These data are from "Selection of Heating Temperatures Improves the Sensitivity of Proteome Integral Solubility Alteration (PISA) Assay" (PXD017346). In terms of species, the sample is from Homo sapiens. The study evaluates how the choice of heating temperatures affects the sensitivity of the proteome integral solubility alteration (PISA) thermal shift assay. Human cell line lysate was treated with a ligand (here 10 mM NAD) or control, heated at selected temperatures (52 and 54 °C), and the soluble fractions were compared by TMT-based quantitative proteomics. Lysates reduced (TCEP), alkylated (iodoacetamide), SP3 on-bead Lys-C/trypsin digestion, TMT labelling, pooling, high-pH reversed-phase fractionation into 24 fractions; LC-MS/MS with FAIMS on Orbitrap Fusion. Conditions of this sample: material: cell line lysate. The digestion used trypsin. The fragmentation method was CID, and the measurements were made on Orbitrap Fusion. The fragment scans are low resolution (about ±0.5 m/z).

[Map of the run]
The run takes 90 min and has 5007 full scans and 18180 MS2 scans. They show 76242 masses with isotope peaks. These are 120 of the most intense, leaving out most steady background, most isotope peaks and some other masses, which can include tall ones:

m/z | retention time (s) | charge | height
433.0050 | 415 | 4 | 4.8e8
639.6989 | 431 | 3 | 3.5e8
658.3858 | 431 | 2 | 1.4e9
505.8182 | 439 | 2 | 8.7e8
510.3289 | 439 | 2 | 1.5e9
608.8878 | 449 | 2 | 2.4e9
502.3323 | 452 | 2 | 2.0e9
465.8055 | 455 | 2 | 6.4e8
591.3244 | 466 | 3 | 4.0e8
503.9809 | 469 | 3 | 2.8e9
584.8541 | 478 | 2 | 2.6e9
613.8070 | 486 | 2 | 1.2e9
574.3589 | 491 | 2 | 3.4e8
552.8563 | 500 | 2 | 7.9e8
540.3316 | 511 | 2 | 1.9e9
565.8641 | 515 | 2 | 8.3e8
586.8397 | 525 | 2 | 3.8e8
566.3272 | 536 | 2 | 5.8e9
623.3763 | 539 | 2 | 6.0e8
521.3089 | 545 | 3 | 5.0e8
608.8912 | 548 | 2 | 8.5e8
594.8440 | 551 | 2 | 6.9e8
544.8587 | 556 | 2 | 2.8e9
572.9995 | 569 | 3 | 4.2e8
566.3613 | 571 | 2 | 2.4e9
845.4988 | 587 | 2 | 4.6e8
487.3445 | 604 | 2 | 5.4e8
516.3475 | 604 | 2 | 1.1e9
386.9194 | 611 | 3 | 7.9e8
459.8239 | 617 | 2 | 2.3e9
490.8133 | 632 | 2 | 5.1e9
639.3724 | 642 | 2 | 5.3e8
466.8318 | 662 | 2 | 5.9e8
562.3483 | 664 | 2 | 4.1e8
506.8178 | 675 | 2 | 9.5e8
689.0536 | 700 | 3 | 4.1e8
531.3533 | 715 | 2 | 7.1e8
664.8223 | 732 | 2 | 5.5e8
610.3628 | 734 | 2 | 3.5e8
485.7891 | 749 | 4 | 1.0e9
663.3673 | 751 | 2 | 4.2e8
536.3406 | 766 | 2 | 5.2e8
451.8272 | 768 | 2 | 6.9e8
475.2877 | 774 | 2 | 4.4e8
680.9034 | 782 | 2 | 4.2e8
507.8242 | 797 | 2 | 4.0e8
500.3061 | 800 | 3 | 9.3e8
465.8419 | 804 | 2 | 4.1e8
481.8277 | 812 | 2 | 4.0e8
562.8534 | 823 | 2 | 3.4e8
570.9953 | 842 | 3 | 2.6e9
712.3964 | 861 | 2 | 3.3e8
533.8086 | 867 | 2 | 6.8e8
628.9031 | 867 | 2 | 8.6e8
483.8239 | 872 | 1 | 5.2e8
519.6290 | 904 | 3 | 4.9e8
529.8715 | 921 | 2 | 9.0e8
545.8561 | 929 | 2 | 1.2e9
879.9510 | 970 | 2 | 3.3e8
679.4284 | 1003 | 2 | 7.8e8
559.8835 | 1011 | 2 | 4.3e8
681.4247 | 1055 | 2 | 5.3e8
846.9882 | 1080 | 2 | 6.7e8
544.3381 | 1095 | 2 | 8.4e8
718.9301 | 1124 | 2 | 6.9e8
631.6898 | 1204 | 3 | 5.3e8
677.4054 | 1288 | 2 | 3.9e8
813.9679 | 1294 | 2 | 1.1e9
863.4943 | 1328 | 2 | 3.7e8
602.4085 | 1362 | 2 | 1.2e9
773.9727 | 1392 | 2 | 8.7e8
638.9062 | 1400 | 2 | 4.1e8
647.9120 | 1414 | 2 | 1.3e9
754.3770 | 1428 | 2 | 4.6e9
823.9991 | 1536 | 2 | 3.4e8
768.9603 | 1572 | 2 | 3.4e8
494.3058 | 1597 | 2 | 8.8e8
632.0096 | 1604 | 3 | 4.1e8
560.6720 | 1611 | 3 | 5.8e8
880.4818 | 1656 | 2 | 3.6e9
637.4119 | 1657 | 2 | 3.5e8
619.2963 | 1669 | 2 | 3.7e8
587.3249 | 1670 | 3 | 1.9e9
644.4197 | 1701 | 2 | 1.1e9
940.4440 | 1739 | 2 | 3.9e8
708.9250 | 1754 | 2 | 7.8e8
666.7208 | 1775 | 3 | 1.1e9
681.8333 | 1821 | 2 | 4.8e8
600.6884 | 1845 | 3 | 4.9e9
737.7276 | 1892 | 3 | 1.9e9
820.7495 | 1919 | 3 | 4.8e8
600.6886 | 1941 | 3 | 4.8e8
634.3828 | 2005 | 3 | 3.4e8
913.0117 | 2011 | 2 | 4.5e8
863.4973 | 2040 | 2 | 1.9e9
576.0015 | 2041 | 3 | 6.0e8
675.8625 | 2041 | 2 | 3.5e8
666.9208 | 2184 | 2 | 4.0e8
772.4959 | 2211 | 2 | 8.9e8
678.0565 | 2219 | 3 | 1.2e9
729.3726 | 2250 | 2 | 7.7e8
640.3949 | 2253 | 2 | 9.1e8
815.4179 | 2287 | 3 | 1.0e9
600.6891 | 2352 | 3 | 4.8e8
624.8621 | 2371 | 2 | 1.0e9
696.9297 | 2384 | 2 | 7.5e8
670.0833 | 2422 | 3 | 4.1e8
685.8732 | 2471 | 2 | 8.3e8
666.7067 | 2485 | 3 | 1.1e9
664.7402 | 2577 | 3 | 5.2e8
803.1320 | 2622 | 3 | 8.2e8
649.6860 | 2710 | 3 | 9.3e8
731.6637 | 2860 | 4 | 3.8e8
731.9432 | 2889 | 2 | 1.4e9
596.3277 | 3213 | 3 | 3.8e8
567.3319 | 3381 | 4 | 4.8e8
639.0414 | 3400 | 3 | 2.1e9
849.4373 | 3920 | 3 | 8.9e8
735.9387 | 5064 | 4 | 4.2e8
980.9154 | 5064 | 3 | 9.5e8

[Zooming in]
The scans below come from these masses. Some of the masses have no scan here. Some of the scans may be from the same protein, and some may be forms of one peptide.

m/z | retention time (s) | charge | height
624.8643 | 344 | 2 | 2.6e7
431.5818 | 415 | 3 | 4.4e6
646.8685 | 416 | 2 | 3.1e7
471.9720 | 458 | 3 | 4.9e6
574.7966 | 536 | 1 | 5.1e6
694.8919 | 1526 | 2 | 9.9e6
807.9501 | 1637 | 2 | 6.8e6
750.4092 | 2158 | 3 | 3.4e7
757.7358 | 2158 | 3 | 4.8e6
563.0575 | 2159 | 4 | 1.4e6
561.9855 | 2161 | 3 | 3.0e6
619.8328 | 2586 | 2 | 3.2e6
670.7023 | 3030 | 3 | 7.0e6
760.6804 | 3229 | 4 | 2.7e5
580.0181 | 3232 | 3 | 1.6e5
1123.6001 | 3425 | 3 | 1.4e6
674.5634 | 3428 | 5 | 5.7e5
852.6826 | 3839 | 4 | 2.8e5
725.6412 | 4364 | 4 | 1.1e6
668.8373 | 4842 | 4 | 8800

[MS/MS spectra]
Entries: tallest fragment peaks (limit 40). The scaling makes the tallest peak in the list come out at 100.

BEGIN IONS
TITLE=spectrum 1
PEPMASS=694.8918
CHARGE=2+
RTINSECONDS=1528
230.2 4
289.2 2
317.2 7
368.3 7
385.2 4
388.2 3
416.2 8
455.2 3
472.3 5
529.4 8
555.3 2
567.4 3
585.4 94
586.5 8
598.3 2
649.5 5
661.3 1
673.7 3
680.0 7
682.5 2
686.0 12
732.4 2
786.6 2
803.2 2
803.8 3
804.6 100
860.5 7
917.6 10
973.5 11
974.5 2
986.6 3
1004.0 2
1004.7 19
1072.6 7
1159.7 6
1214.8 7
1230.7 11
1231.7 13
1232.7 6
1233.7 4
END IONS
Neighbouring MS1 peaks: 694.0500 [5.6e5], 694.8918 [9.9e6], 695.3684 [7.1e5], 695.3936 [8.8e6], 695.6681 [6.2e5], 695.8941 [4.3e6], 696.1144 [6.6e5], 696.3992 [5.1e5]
Labelled peaks: 385.2: y3 +PLR; 472.3: y4 +S; 585.4: y5 +I; 860.5: y7 +C(+57.02)D; 973.5: y8 +I; 1072.6: y9 +V; 317.2: b1 +(+229.16)-S; 416.2: b2 +V; 529.4: b3 +I; 804.6: b5 +C(+57.02)D; 917.6: b6 +I; 1004.7: b7 +S; 1214.8: b9 +PL; 368.3: y3-NH3; 455.2: y4-NH3; 567.4: y5-H2O; 986.6: b7-H2O; 289.2: a1; 388.2: a2; 686.0: precursor-H2O^2+; 586.5: y5 isotope; 974.5: y8 isotope
Top hit: (+229.16)-SVIC(+57.02)DISPLR, probability 0.99
Source protein: Transcription factor 20 (TCF20, Q9UGU0)

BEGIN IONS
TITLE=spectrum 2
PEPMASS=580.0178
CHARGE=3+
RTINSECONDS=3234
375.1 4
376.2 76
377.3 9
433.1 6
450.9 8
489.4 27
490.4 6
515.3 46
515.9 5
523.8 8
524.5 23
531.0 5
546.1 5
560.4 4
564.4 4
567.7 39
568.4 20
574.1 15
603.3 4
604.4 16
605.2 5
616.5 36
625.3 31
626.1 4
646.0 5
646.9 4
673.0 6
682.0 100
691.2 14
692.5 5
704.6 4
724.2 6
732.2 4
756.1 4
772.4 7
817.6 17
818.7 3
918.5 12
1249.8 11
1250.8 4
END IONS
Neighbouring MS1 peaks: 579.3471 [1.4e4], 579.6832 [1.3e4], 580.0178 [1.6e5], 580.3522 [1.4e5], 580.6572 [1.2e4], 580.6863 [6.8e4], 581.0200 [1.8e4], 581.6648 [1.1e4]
Labelled peaks: 376.2: y1 +K(+229.16); 489.4: y2 +L; 604.4: y3 +D; 691.2: y4 +S; 603.3: b3 +(+229.16)-IFL; 704.6: b4 +T; 817.6: b5 +L; 918.5: b6 +T; 524.5: b7^2+ +E; 567.7: b8^2+ +S; 1249.8: b9 +D; 682.0: b10^2+ +L; 450.9: b6-H2O^2+; 515.3: b7-H2O^2+; 616.5: b9-H2O^2+; 673.0: b10-H2O^2+; 625.3: b9^2+ or y9^2+; 574.1: precursor-H2O^3+; 377.3: y1 isotope; 605.2: y3 isotope; 818.7: b5 isotope; 1250.8: b9 isotope
Top hit: (+229.16)-IFLTLTESDLK(+229.16), probability 0.99
Source protein: Ankyrin repeat and SAM domain-containing protein 3 (ANKS3, Q6ZW76)

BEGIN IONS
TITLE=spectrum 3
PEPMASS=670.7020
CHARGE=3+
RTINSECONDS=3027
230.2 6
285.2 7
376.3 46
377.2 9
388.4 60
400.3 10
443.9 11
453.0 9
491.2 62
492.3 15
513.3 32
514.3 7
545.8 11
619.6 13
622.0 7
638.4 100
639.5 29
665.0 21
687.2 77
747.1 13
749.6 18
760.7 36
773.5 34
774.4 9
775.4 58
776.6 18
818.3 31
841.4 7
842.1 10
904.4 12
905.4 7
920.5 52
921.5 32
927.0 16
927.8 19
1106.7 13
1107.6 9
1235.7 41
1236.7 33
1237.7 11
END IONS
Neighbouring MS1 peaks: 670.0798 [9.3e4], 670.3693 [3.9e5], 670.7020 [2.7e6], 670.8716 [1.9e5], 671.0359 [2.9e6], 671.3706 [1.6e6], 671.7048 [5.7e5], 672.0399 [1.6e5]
Labelled peaks: 376.3: y1 +K(+229.16); 491.2: y2 +D; 638.4: y3 +F; 775.4: y4 +H; 388.4: y4^2+; 904.4: y5 +E; 453.0: y5^2+; 545.8: y6^2+ +W; 619.6: y7^2+ +F; 749.6: y9^2+ +PY; 841.4: y11^2+ +AL; 400.3: b2 +(+229.16)-VA; 513.3: b3 +L; 773.5: b5 +PY; 920.5: b6 +F; 1106.7: b7 +W; 1235.7: b8 +E; 687.2: b9^2+ +H; 760.7: b10^2+ +F; 818.3: b11^2+ +D; 665.0: precursor-H2O^3+; 377.2: y1 isotope; 492.3: y2 isotope; 514.3: b3 isotope; 639.5: y3 isotope; 774.4: b5 isotope; 905.4: y5 isotope; 921.5: b6 isotope; 1107.6: b7 isotope; 1236.7: b8 isotope
Top hit: (+229.16)-VALPYFWEHFDK(+229.16), probability 0.99
Source protein: Elongation factor 1-gamma (EEF1G, P26641)

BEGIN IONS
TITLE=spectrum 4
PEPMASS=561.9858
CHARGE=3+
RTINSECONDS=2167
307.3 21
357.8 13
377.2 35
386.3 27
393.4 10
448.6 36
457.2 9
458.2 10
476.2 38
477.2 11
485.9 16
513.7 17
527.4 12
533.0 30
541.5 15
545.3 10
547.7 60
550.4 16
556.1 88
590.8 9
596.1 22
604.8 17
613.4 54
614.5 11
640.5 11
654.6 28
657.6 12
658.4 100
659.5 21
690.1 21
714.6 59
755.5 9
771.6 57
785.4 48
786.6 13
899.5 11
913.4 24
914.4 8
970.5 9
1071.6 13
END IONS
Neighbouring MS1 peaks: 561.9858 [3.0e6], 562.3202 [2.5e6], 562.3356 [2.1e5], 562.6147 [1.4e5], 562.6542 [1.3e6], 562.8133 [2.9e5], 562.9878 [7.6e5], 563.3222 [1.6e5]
Labelled peaks: 377.2: y3 +AMR; 476.2: y4 +V; 613.4: y5 +H; 307.3: y5^2+; 357.8: y6^2+ +T; 785.4: y7 +A; 393.4: y7^2+; 913.4: y8 +Q; 457.2: y8^2+; 513.7: y9^2+ +I; 545.3: b3 +(+229.16)-LDS; 658.4: b4 +L; 771.6: b5 +I; 899.5: b6 +Q; 970.5: b7 +A; 485.9: b7^2+; 1071.6: b8 +T; 654.6: b10^2+ +HV; 690.1: b11^2+ +A; 755.5: b12^2+ +M; 640.5: b4-H2O; 458.2: b2 or y4-H2O; 527.4: b8-H2O^2+ or b3-H2O; 604.8: b9^2+ or y11-H2O^2+; 556.1: precursor-H2O^3+; 477.2: y4 isotope; 614.5: y5 isotope; 659.5: b4 isotope; 914.4: y8 isotope
Top hit: (+229.16)-LDSLIQATHVAMR, probability 0.99
Source protein: Tectonic-2 (TCTN2, Q96GX1)

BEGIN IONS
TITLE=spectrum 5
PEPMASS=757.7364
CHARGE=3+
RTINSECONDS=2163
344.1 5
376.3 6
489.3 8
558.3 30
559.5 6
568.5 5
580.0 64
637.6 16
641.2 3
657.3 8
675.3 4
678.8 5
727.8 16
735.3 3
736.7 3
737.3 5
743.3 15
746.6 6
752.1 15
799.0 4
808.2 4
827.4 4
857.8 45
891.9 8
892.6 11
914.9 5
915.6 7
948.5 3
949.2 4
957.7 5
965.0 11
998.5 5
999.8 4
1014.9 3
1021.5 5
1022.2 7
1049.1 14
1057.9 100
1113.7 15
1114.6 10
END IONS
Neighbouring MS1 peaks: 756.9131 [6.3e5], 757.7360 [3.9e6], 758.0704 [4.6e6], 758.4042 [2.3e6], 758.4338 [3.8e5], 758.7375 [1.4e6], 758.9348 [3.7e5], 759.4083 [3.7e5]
Labelled peaks: -
Top hit: none found

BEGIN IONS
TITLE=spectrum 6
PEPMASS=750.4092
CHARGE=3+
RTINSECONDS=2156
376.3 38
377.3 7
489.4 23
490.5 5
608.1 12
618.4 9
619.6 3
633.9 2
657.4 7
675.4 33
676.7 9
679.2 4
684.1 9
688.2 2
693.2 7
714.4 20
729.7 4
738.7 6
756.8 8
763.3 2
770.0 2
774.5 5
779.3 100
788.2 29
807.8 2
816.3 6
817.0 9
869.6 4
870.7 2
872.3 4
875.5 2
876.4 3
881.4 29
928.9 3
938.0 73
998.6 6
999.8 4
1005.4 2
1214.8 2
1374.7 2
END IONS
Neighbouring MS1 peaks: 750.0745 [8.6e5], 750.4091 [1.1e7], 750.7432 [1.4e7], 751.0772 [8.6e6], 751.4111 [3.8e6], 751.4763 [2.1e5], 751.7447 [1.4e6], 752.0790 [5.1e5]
Labelled peaks: 376.3: y1 +K(+229.16); 489.4: y2 +I; 618.4: y3 +E; 675.4: y4 +G; 774.5: y5 +V; 875.5: y6 +T; 869.6: b6; 998.6: b7 +E; 1214.8: b9 +DT; 608.1: b9^2+; 1374.7: b10 +C(+57.02); 816.3: b13^2+ +TVG; 881.4: b14^2+ +E; 779.3: b12-H2O^2+; 788.2: b12^2+ or y12-H2O^2+; 377.3: y1 isotope; 490.5: y2 isotope; 870.7: b6 isotope; 999.8: b7 isotope
Top hit: (+229.16)-NVDVVLEDTC(+57.02)TVGEIK(+229.16), probability 0.99
Source protein: FAS-associated factor 1 (FAF1, Q9UNN5)

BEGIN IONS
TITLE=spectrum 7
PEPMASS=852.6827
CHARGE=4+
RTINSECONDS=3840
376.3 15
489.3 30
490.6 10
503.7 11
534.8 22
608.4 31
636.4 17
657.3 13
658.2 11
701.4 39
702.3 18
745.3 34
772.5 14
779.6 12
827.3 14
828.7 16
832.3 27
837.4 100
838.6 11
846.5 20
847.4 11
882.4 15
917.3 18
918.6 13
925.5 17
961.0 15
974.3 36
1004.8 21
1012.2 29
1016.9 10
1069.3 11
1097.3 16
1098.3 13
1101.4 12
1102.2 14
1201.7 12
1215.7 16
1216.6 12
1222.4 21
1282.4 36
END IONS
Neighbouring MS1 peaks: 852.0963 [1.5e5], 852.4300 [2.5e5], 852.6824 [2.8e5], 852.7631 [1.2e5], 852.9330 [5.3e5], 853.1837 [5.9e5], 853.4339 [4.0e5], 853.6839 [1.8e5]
Labelled peaks: 376.3: y1 +K(+229.16); 489.3: y2 +L; 636.4: y3 +F; 846.5: y5 +PL; 503.7: y6^2+ +C(+57.02); 837.4: y12^2+; 1097.3: y16^2+; 657.3: b4; 882.4: b6 +PQ; 1215.7: b8 +WF; 608.4: b8^2+; 701.4: b9^2+ +W; 1201.7: b18^2+; 917.3: y13^2+ or b13^2+; 847.4: y5 isotope; 1216.6: b8 isotope
Top hit: (+229.16)-AENLPQWFWSSC(+57.02)PQAQNQC(+57.02)PLFLK(+229.16), probability 0.90
Source protein: Mediator of RNA polymerase II transcription subunit 13-like (MED13L, Q71F56)

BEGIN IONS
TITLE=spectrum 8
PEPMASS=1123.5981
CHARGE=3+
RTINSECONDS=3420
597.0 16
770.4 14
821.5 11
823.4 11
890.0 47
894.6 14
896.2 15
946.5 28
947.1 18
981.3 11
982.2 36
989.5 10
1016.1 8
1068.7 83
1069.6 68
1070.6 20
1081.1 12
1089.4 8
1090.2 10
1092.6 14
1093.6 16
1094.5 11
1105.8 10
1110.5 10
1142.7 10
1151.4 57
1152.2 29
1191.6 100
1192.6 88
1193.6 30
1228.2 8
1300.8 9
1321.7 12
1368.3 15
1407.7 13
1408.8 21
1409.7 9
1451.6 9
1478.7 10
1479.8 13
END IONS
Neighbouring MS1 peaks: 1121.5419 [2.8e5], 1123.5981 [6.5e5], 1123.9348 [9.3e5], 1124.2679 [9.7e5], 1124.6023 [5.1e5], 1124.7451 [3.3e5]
Labelled peaks: 821.5: y5; 1191.6: y8 +PSW; 1478.7: y11 +ASE; 1151.4: y19^2+; 770.4: b5; 1068.7: b8 +GLQ; 946.5: b16^2+; 989.5: y6-H2O; 1093.6: y18-H2O^2+; 1016.1: b18-H2O^2+; 1407.7: y10 or b12; 1069.6: b8 isotope; 1192.6: y8 isotope
Top hit: (+229.16)-AEIQVGLQPGQGEQLLASEPSWWTTGK(+229.16), probability 0.90
Source protein: Damage-control phosphatase ARMT1 (ARMT1, Q9H993)

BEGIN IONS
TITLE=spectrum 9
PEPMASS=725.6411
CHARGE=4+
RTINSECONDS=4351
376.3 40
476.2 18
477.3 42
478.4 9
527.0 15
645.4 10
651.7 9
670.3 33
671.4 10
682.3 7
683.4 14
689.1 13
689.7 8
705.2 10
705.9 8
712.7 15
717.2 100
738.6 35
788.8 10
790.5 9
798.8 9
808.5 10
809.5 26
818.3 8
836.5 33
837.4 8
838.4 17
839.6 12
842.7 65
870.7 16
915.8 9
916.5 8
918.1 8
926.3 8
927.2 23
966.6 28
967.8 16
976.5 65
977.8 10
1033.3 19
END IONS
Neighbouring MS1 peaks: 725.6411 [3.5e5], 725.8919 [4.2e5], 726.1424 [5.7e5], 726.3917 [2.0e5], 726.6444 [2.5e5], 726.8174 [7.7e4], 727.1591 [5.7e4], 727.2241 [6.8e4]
Labelled peaks: 376.3: y1 +K(+229.16); 477.3: y2 +T; 836.5: y5 +DDE; 670.3: b4; 838.4: b6 +PA; 788.8: b12^2+; 926.3: b14^2+ +YL; 818.3: y5-H2O; 478.4: y2 isotope; 671.4: b4 isotope; 837.4: y5 isotope
Top hit: (+229.16)-VEVLPALTDNYMYLVIDDETK(+229.16), probability 0.90
Source protein: Hydroxyacylglutathione hydrolase, mitochondrial (HAGH, Q16775)

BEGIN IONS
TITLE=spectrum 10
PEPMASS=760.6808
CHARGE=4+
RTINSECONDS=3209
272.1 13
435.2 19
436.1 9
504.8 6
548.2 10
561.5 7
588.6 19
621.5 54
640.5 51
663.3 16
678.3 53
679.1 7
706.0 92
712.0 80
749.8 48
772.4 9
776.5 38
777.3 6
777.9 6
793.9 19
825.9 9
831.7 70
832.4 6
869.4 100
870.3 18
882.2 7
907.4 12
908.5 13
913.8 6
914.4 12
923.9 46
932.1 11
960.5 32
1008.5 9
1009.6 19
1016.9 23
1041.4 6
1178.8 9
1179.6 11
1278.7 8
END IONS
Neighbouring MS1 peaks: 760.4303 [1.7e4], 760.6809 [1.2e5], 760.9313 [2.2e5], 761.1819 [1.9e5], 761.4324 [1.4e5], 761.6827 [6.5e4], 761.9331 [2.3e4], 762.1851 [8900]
Labelled peaks: 272.1: y2 +PR; 435.2: y3 +Y; 548.2: y4 +L; 663.3: y5 +D; 776.5: y6 +I; 907.4: y7 +M; 1008.5: y8 +T; 504.8: y8^2+; 561.5: y9^2+ +I; 832.4: b8^2+; 882.2: b9^2+ +V; 621.5: b10^3+ +V; 960.5: b11^2+ +G; 640.5: b11^3+; 1016.9: b12^2+ +I; 678.3: b12^3+; 712.0: b13^3+ +T; 831.7: b16^3+ +MID; 923.9: b18^3+ +LY
Top hit: (+229.16)-K(+229.16)K(+229.16)PEDAFC(+57.02)VVGITMIDLYPR, probability 0.99
Source protein: Archaemetzincin-2 (AMZ2, Q86W34)

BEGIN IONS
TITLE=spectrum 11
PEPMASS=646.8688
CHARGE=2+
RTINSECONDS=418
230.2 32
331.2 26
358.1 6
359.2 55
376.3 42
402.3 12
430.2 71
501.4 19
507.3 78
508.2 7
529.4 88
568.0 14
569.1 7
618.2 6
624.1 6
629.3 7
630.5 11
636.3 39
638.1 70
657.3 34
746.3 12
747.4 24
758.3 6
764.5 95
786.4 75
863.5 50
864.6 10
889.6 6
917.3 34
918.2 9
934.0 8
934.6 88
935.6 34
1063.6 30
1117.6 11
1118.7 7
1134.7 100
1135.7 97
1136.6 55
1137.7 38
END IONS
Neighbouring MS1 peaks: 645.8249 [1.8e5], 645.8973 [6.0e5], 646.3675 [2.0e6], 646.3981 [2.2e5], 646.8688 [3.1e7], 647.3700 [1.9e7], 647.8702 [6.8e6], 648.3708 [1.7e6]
Labelled peaks: 376.3: y1 +K(+229.16); 507.3: y2 +M; 636.3: y3 +E; 764.5: y4 +Q; 863.5: y5 +V; 934.6: y6 +A; 359.2: b1 +(+229.16)-E; 430.2: b2 +A; 529.4: b3 +V; 657.3: b4 +Q; 786.4: b5 +E; 917.3: b6 +M; 358.1: y1-H2O; 618.2: y3-H2O; 746.3: y4-H2O; 747.4: y4-NH3; 331.2: a1; 402.3: a2; 501.4: a3; 629.3: a4; 758.3: a5; 638.1: precursor-H2O^2+; 508.2: y2 isotope; 864.6: y5 isotope; 918.2: b6 isotope; 935.6: y6 isotope
Top hit: (+229.16)-EAVQEMK(+229.16), probability 0.99
Source protein: Syntaxin-10 (STX10, O60499)

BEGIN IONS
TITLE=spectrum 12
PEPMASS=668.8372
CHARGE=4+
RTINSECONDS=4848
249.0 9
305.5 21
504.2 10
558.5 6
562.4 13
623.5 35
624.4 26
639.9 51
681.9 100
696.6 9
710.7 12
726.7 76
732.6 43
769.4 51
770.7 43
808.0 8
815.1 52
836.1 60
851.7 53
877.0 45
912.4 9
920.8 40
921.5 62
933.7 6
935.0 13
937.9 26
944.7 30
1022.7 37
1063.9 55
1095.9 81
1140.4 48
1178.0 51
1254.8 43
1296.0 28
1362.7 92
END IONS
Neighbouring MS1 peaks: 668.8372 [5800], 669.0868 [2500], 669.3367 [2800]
Labelled peaks: -
Top hit: unassigned

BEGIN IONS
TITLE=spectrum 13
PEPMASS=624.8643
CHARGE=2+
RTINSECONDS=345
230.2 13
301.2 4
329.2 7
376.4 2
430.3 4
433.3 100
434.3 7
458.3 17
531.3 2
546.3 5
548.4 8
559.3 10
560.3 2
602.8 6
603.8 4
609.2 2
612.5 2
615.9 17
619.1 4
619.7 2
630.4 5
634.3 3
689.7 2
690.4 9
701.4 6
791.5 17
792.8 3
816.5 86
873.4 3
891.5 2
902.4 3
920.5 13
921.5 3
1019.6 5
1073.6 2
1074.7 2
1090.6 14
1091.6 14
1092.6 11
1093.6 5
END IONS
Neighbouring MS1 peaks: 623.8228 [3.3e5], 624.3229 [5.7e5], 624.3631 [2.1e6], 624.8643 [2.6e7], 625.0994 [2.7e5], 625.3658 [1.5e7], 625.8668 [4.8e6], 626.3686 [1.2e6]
Labelled peaks: 376.4: y1 +K(+229.16); 433.3: y2 +G; 548.4: y3 +D; 690.4: y5 +AA; 791.5: y6 +T; 920.5: y7 +E; 329.2: b1 +(+229.16)-V; 458.3: b2 +E; 559.3: b3 +T; 630.4: b4 +A; 701.4: b5 +A; 816.5: b6 +D; 873.4: b7 +G; 902.4: y7-H2O; 301.2: a1; 430.3: a2; 615.9: precursor-H2O^2+; 434.3: y2 isotope; 560.3: b3 isotope; 921.5: y7 isotope
Top hit: (+229.16)-VETAADGK(+229.16), probability 0.99
Source protein: General transcription factor IIE subunit 1 (GTF2E1, P29083)

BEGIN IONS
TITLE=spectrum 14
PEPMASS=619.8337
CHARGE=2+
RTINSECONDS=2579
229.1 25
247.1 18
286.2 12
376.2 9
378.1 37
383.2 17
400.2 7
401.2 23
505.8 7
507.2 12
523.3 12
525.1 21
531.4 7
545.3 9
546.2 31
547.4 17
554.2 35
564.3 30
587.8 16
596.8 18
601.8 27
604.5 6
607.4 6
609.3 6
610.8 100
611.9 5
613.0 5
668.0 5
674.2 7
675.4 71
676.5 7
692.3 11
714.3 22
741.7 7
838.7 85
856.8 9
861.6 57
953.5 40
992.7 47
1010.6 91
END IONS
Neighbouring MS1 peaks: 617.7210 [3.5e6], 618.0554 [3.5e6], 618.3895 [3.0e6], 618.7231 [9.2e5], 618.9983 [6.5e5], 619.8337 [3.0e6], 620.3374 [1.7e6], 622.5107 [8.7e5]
Labelled peaks: 229.1: y2 +PL; 286.2: y3 +G; 401.2: y4 +D; 564.3: y5 +Y; 692.3: y6 +Q; 400.2: b2 +(+229.16)-GI; 675.4: b4 +FQ; 953.5: b6 +YD; 1010.6: b7 +G; 383.2: y4-H2O; 674.2: y6-H2O; 610.8: precursor-H2O^2+; 676.5: b4 isotope
Top hit: (+229.16)-GIFQYDGPL, probability 0.99
Source protein: Damage-control phosphatase ARMT1 (ARMT1, Q9H993)

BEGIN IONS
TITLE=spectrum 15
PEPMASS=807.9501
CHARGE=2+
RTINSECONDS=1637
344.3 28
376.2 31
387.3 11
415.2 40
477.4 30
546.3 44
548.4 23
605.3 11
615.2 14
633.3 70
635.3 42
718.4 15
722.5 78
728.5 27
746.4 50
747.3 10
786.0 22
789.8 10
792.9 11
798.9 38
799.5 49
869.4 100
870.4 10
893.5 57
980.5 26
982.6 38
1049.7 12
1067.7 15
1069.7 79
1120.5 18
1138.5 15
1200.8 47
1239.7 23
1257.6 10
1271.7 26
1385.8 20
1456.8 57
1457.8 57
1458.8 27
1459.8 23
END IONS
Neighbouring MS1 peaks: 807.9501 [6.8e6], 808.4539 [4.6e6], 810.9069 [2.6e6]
Labelled peaks: 376.2: y1 +K(+229.16); 477.4: y2 +T; 548.4: y3 +A; 635.3: y4 +S; 722.5: y5 +S; 869.4: y6 +F; 982.6: y7 +I; 1069.7: y8 +S; 1200.8: y9 +M; 1271.7: y10 +A; 344.3: b1 +(+229.16)-N; 415.2: b2 +A; 546.3: b3 +M; 633.3: b4 +S; 746.4: b5 +I; 893.5: b6 +F; 980.5: b7 +S; 1067.7: b8 +S; 1138.5: b9 +A; 1239.7: b10 +T; 615.2: b4-H2O; 728.5: b5-H2O; 1120.5: b9-H2O; 387.3: a2; 605.3: a4; 718.4: a5; 798.9: precursor-H2O^2+; 747.3: b5 isotope; 870.4: y6 isotope
Top hit: (+229.16)-NAMSIFSSATK(+229.16), probability 0.99
Source protein: Mediator of RNA polymerase II transcription subunit 13-like (MED13L, Q71F56)

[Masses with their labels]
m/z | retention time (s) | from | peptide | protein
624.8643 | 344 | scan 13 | (+229.16)-VETAADGK(+229.16) | GTF2E1
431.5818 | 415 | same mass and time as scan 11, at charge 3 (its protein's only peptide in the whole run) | (+229.16)-EAVQEMK(+229.16) | STX10 (rests on one peptide)
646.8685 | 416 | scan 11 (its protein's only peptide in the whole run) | (+229.16)-EAVQEMK(+229.16) | STX10 (rests on one peptide)
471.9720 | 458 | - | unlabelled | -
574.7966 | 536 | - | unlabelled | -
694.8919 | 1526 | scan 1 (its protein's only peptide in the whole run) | (+229.16)-SVIC(+57.02)DISPLR | TCF20 (rests on one peptide)
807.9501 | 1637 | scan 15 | (+229.16)-NAMSIFSSATK(+229.16) | MED13L
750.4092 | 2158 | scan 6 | (+229.16)-NVDVVLEDTC(+57.02)TVGEIK(+229.16) | FAF1
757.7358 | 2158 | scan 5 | unlabelled | -
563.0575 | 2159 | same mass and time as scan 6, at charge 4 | (+229.16)-NVDVVLEDTC(+57.02)TVGEIK(+229.16) | FAF1
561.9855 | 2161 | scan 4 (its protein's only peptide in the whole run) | (+229.16)-LDSLIQATHVAMR | TCTN2 (rests on one peptide)
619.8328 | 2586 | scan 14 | (+229.16)-GIFQYDGPL | ARMT1
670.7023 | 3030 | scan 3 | (+229.16)-VALPYFWEHFDK(+229.16) | EEF1G
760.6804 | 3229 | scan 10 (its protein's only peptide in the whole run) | (+229.16)-K(+229.16)K(+229.16)PEDAFC(+57.02)VVGITMIDLYPR | AMZ2 (rests on one peptide)
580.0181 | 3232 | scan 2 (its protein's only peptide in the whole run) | (+229.16)-IFLTLTESDLK(+229.16) | ANKS3 (rests on one peptide)
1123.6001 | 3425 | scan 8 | (+229.16)-AEIQVGLQPGQGEQLLASEPSWWTTGK(+229.16) | ARMT1
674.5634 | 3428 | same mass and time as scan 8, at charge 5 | (+229.16)-AEIQVGLQPGQGEQLLASEPSWWTTGK(+229.16) | ARMT1
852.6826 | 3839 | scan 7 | (+229.16)-AENLPQWFWSSC(+57.02)PQAQNQC(+57.02)PLFLK(+229.16) | MED13L
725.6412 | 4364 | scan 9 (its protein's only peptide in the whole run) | (+229.16)-VEVLPALTDNYMYLVIDDETK(+229.16) | HAGH (rests on one peptide)
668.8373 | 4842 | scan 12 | unlabelled | -

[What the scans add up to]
- Scans 7 and 15: 2 peptides of Mediator of RNA polymerase II transcription subunit 13-like (MED13L, Q71F56). These scans cover residues 770-780 and 2106-2129 of its 2210 residues.
- Scans 8 and 14: 2 peptides of Damage-control phosphatase ARMT1 (ARMT1, Q9H993). These scans cover residues 405-431 and 433-441 of its 441 residues.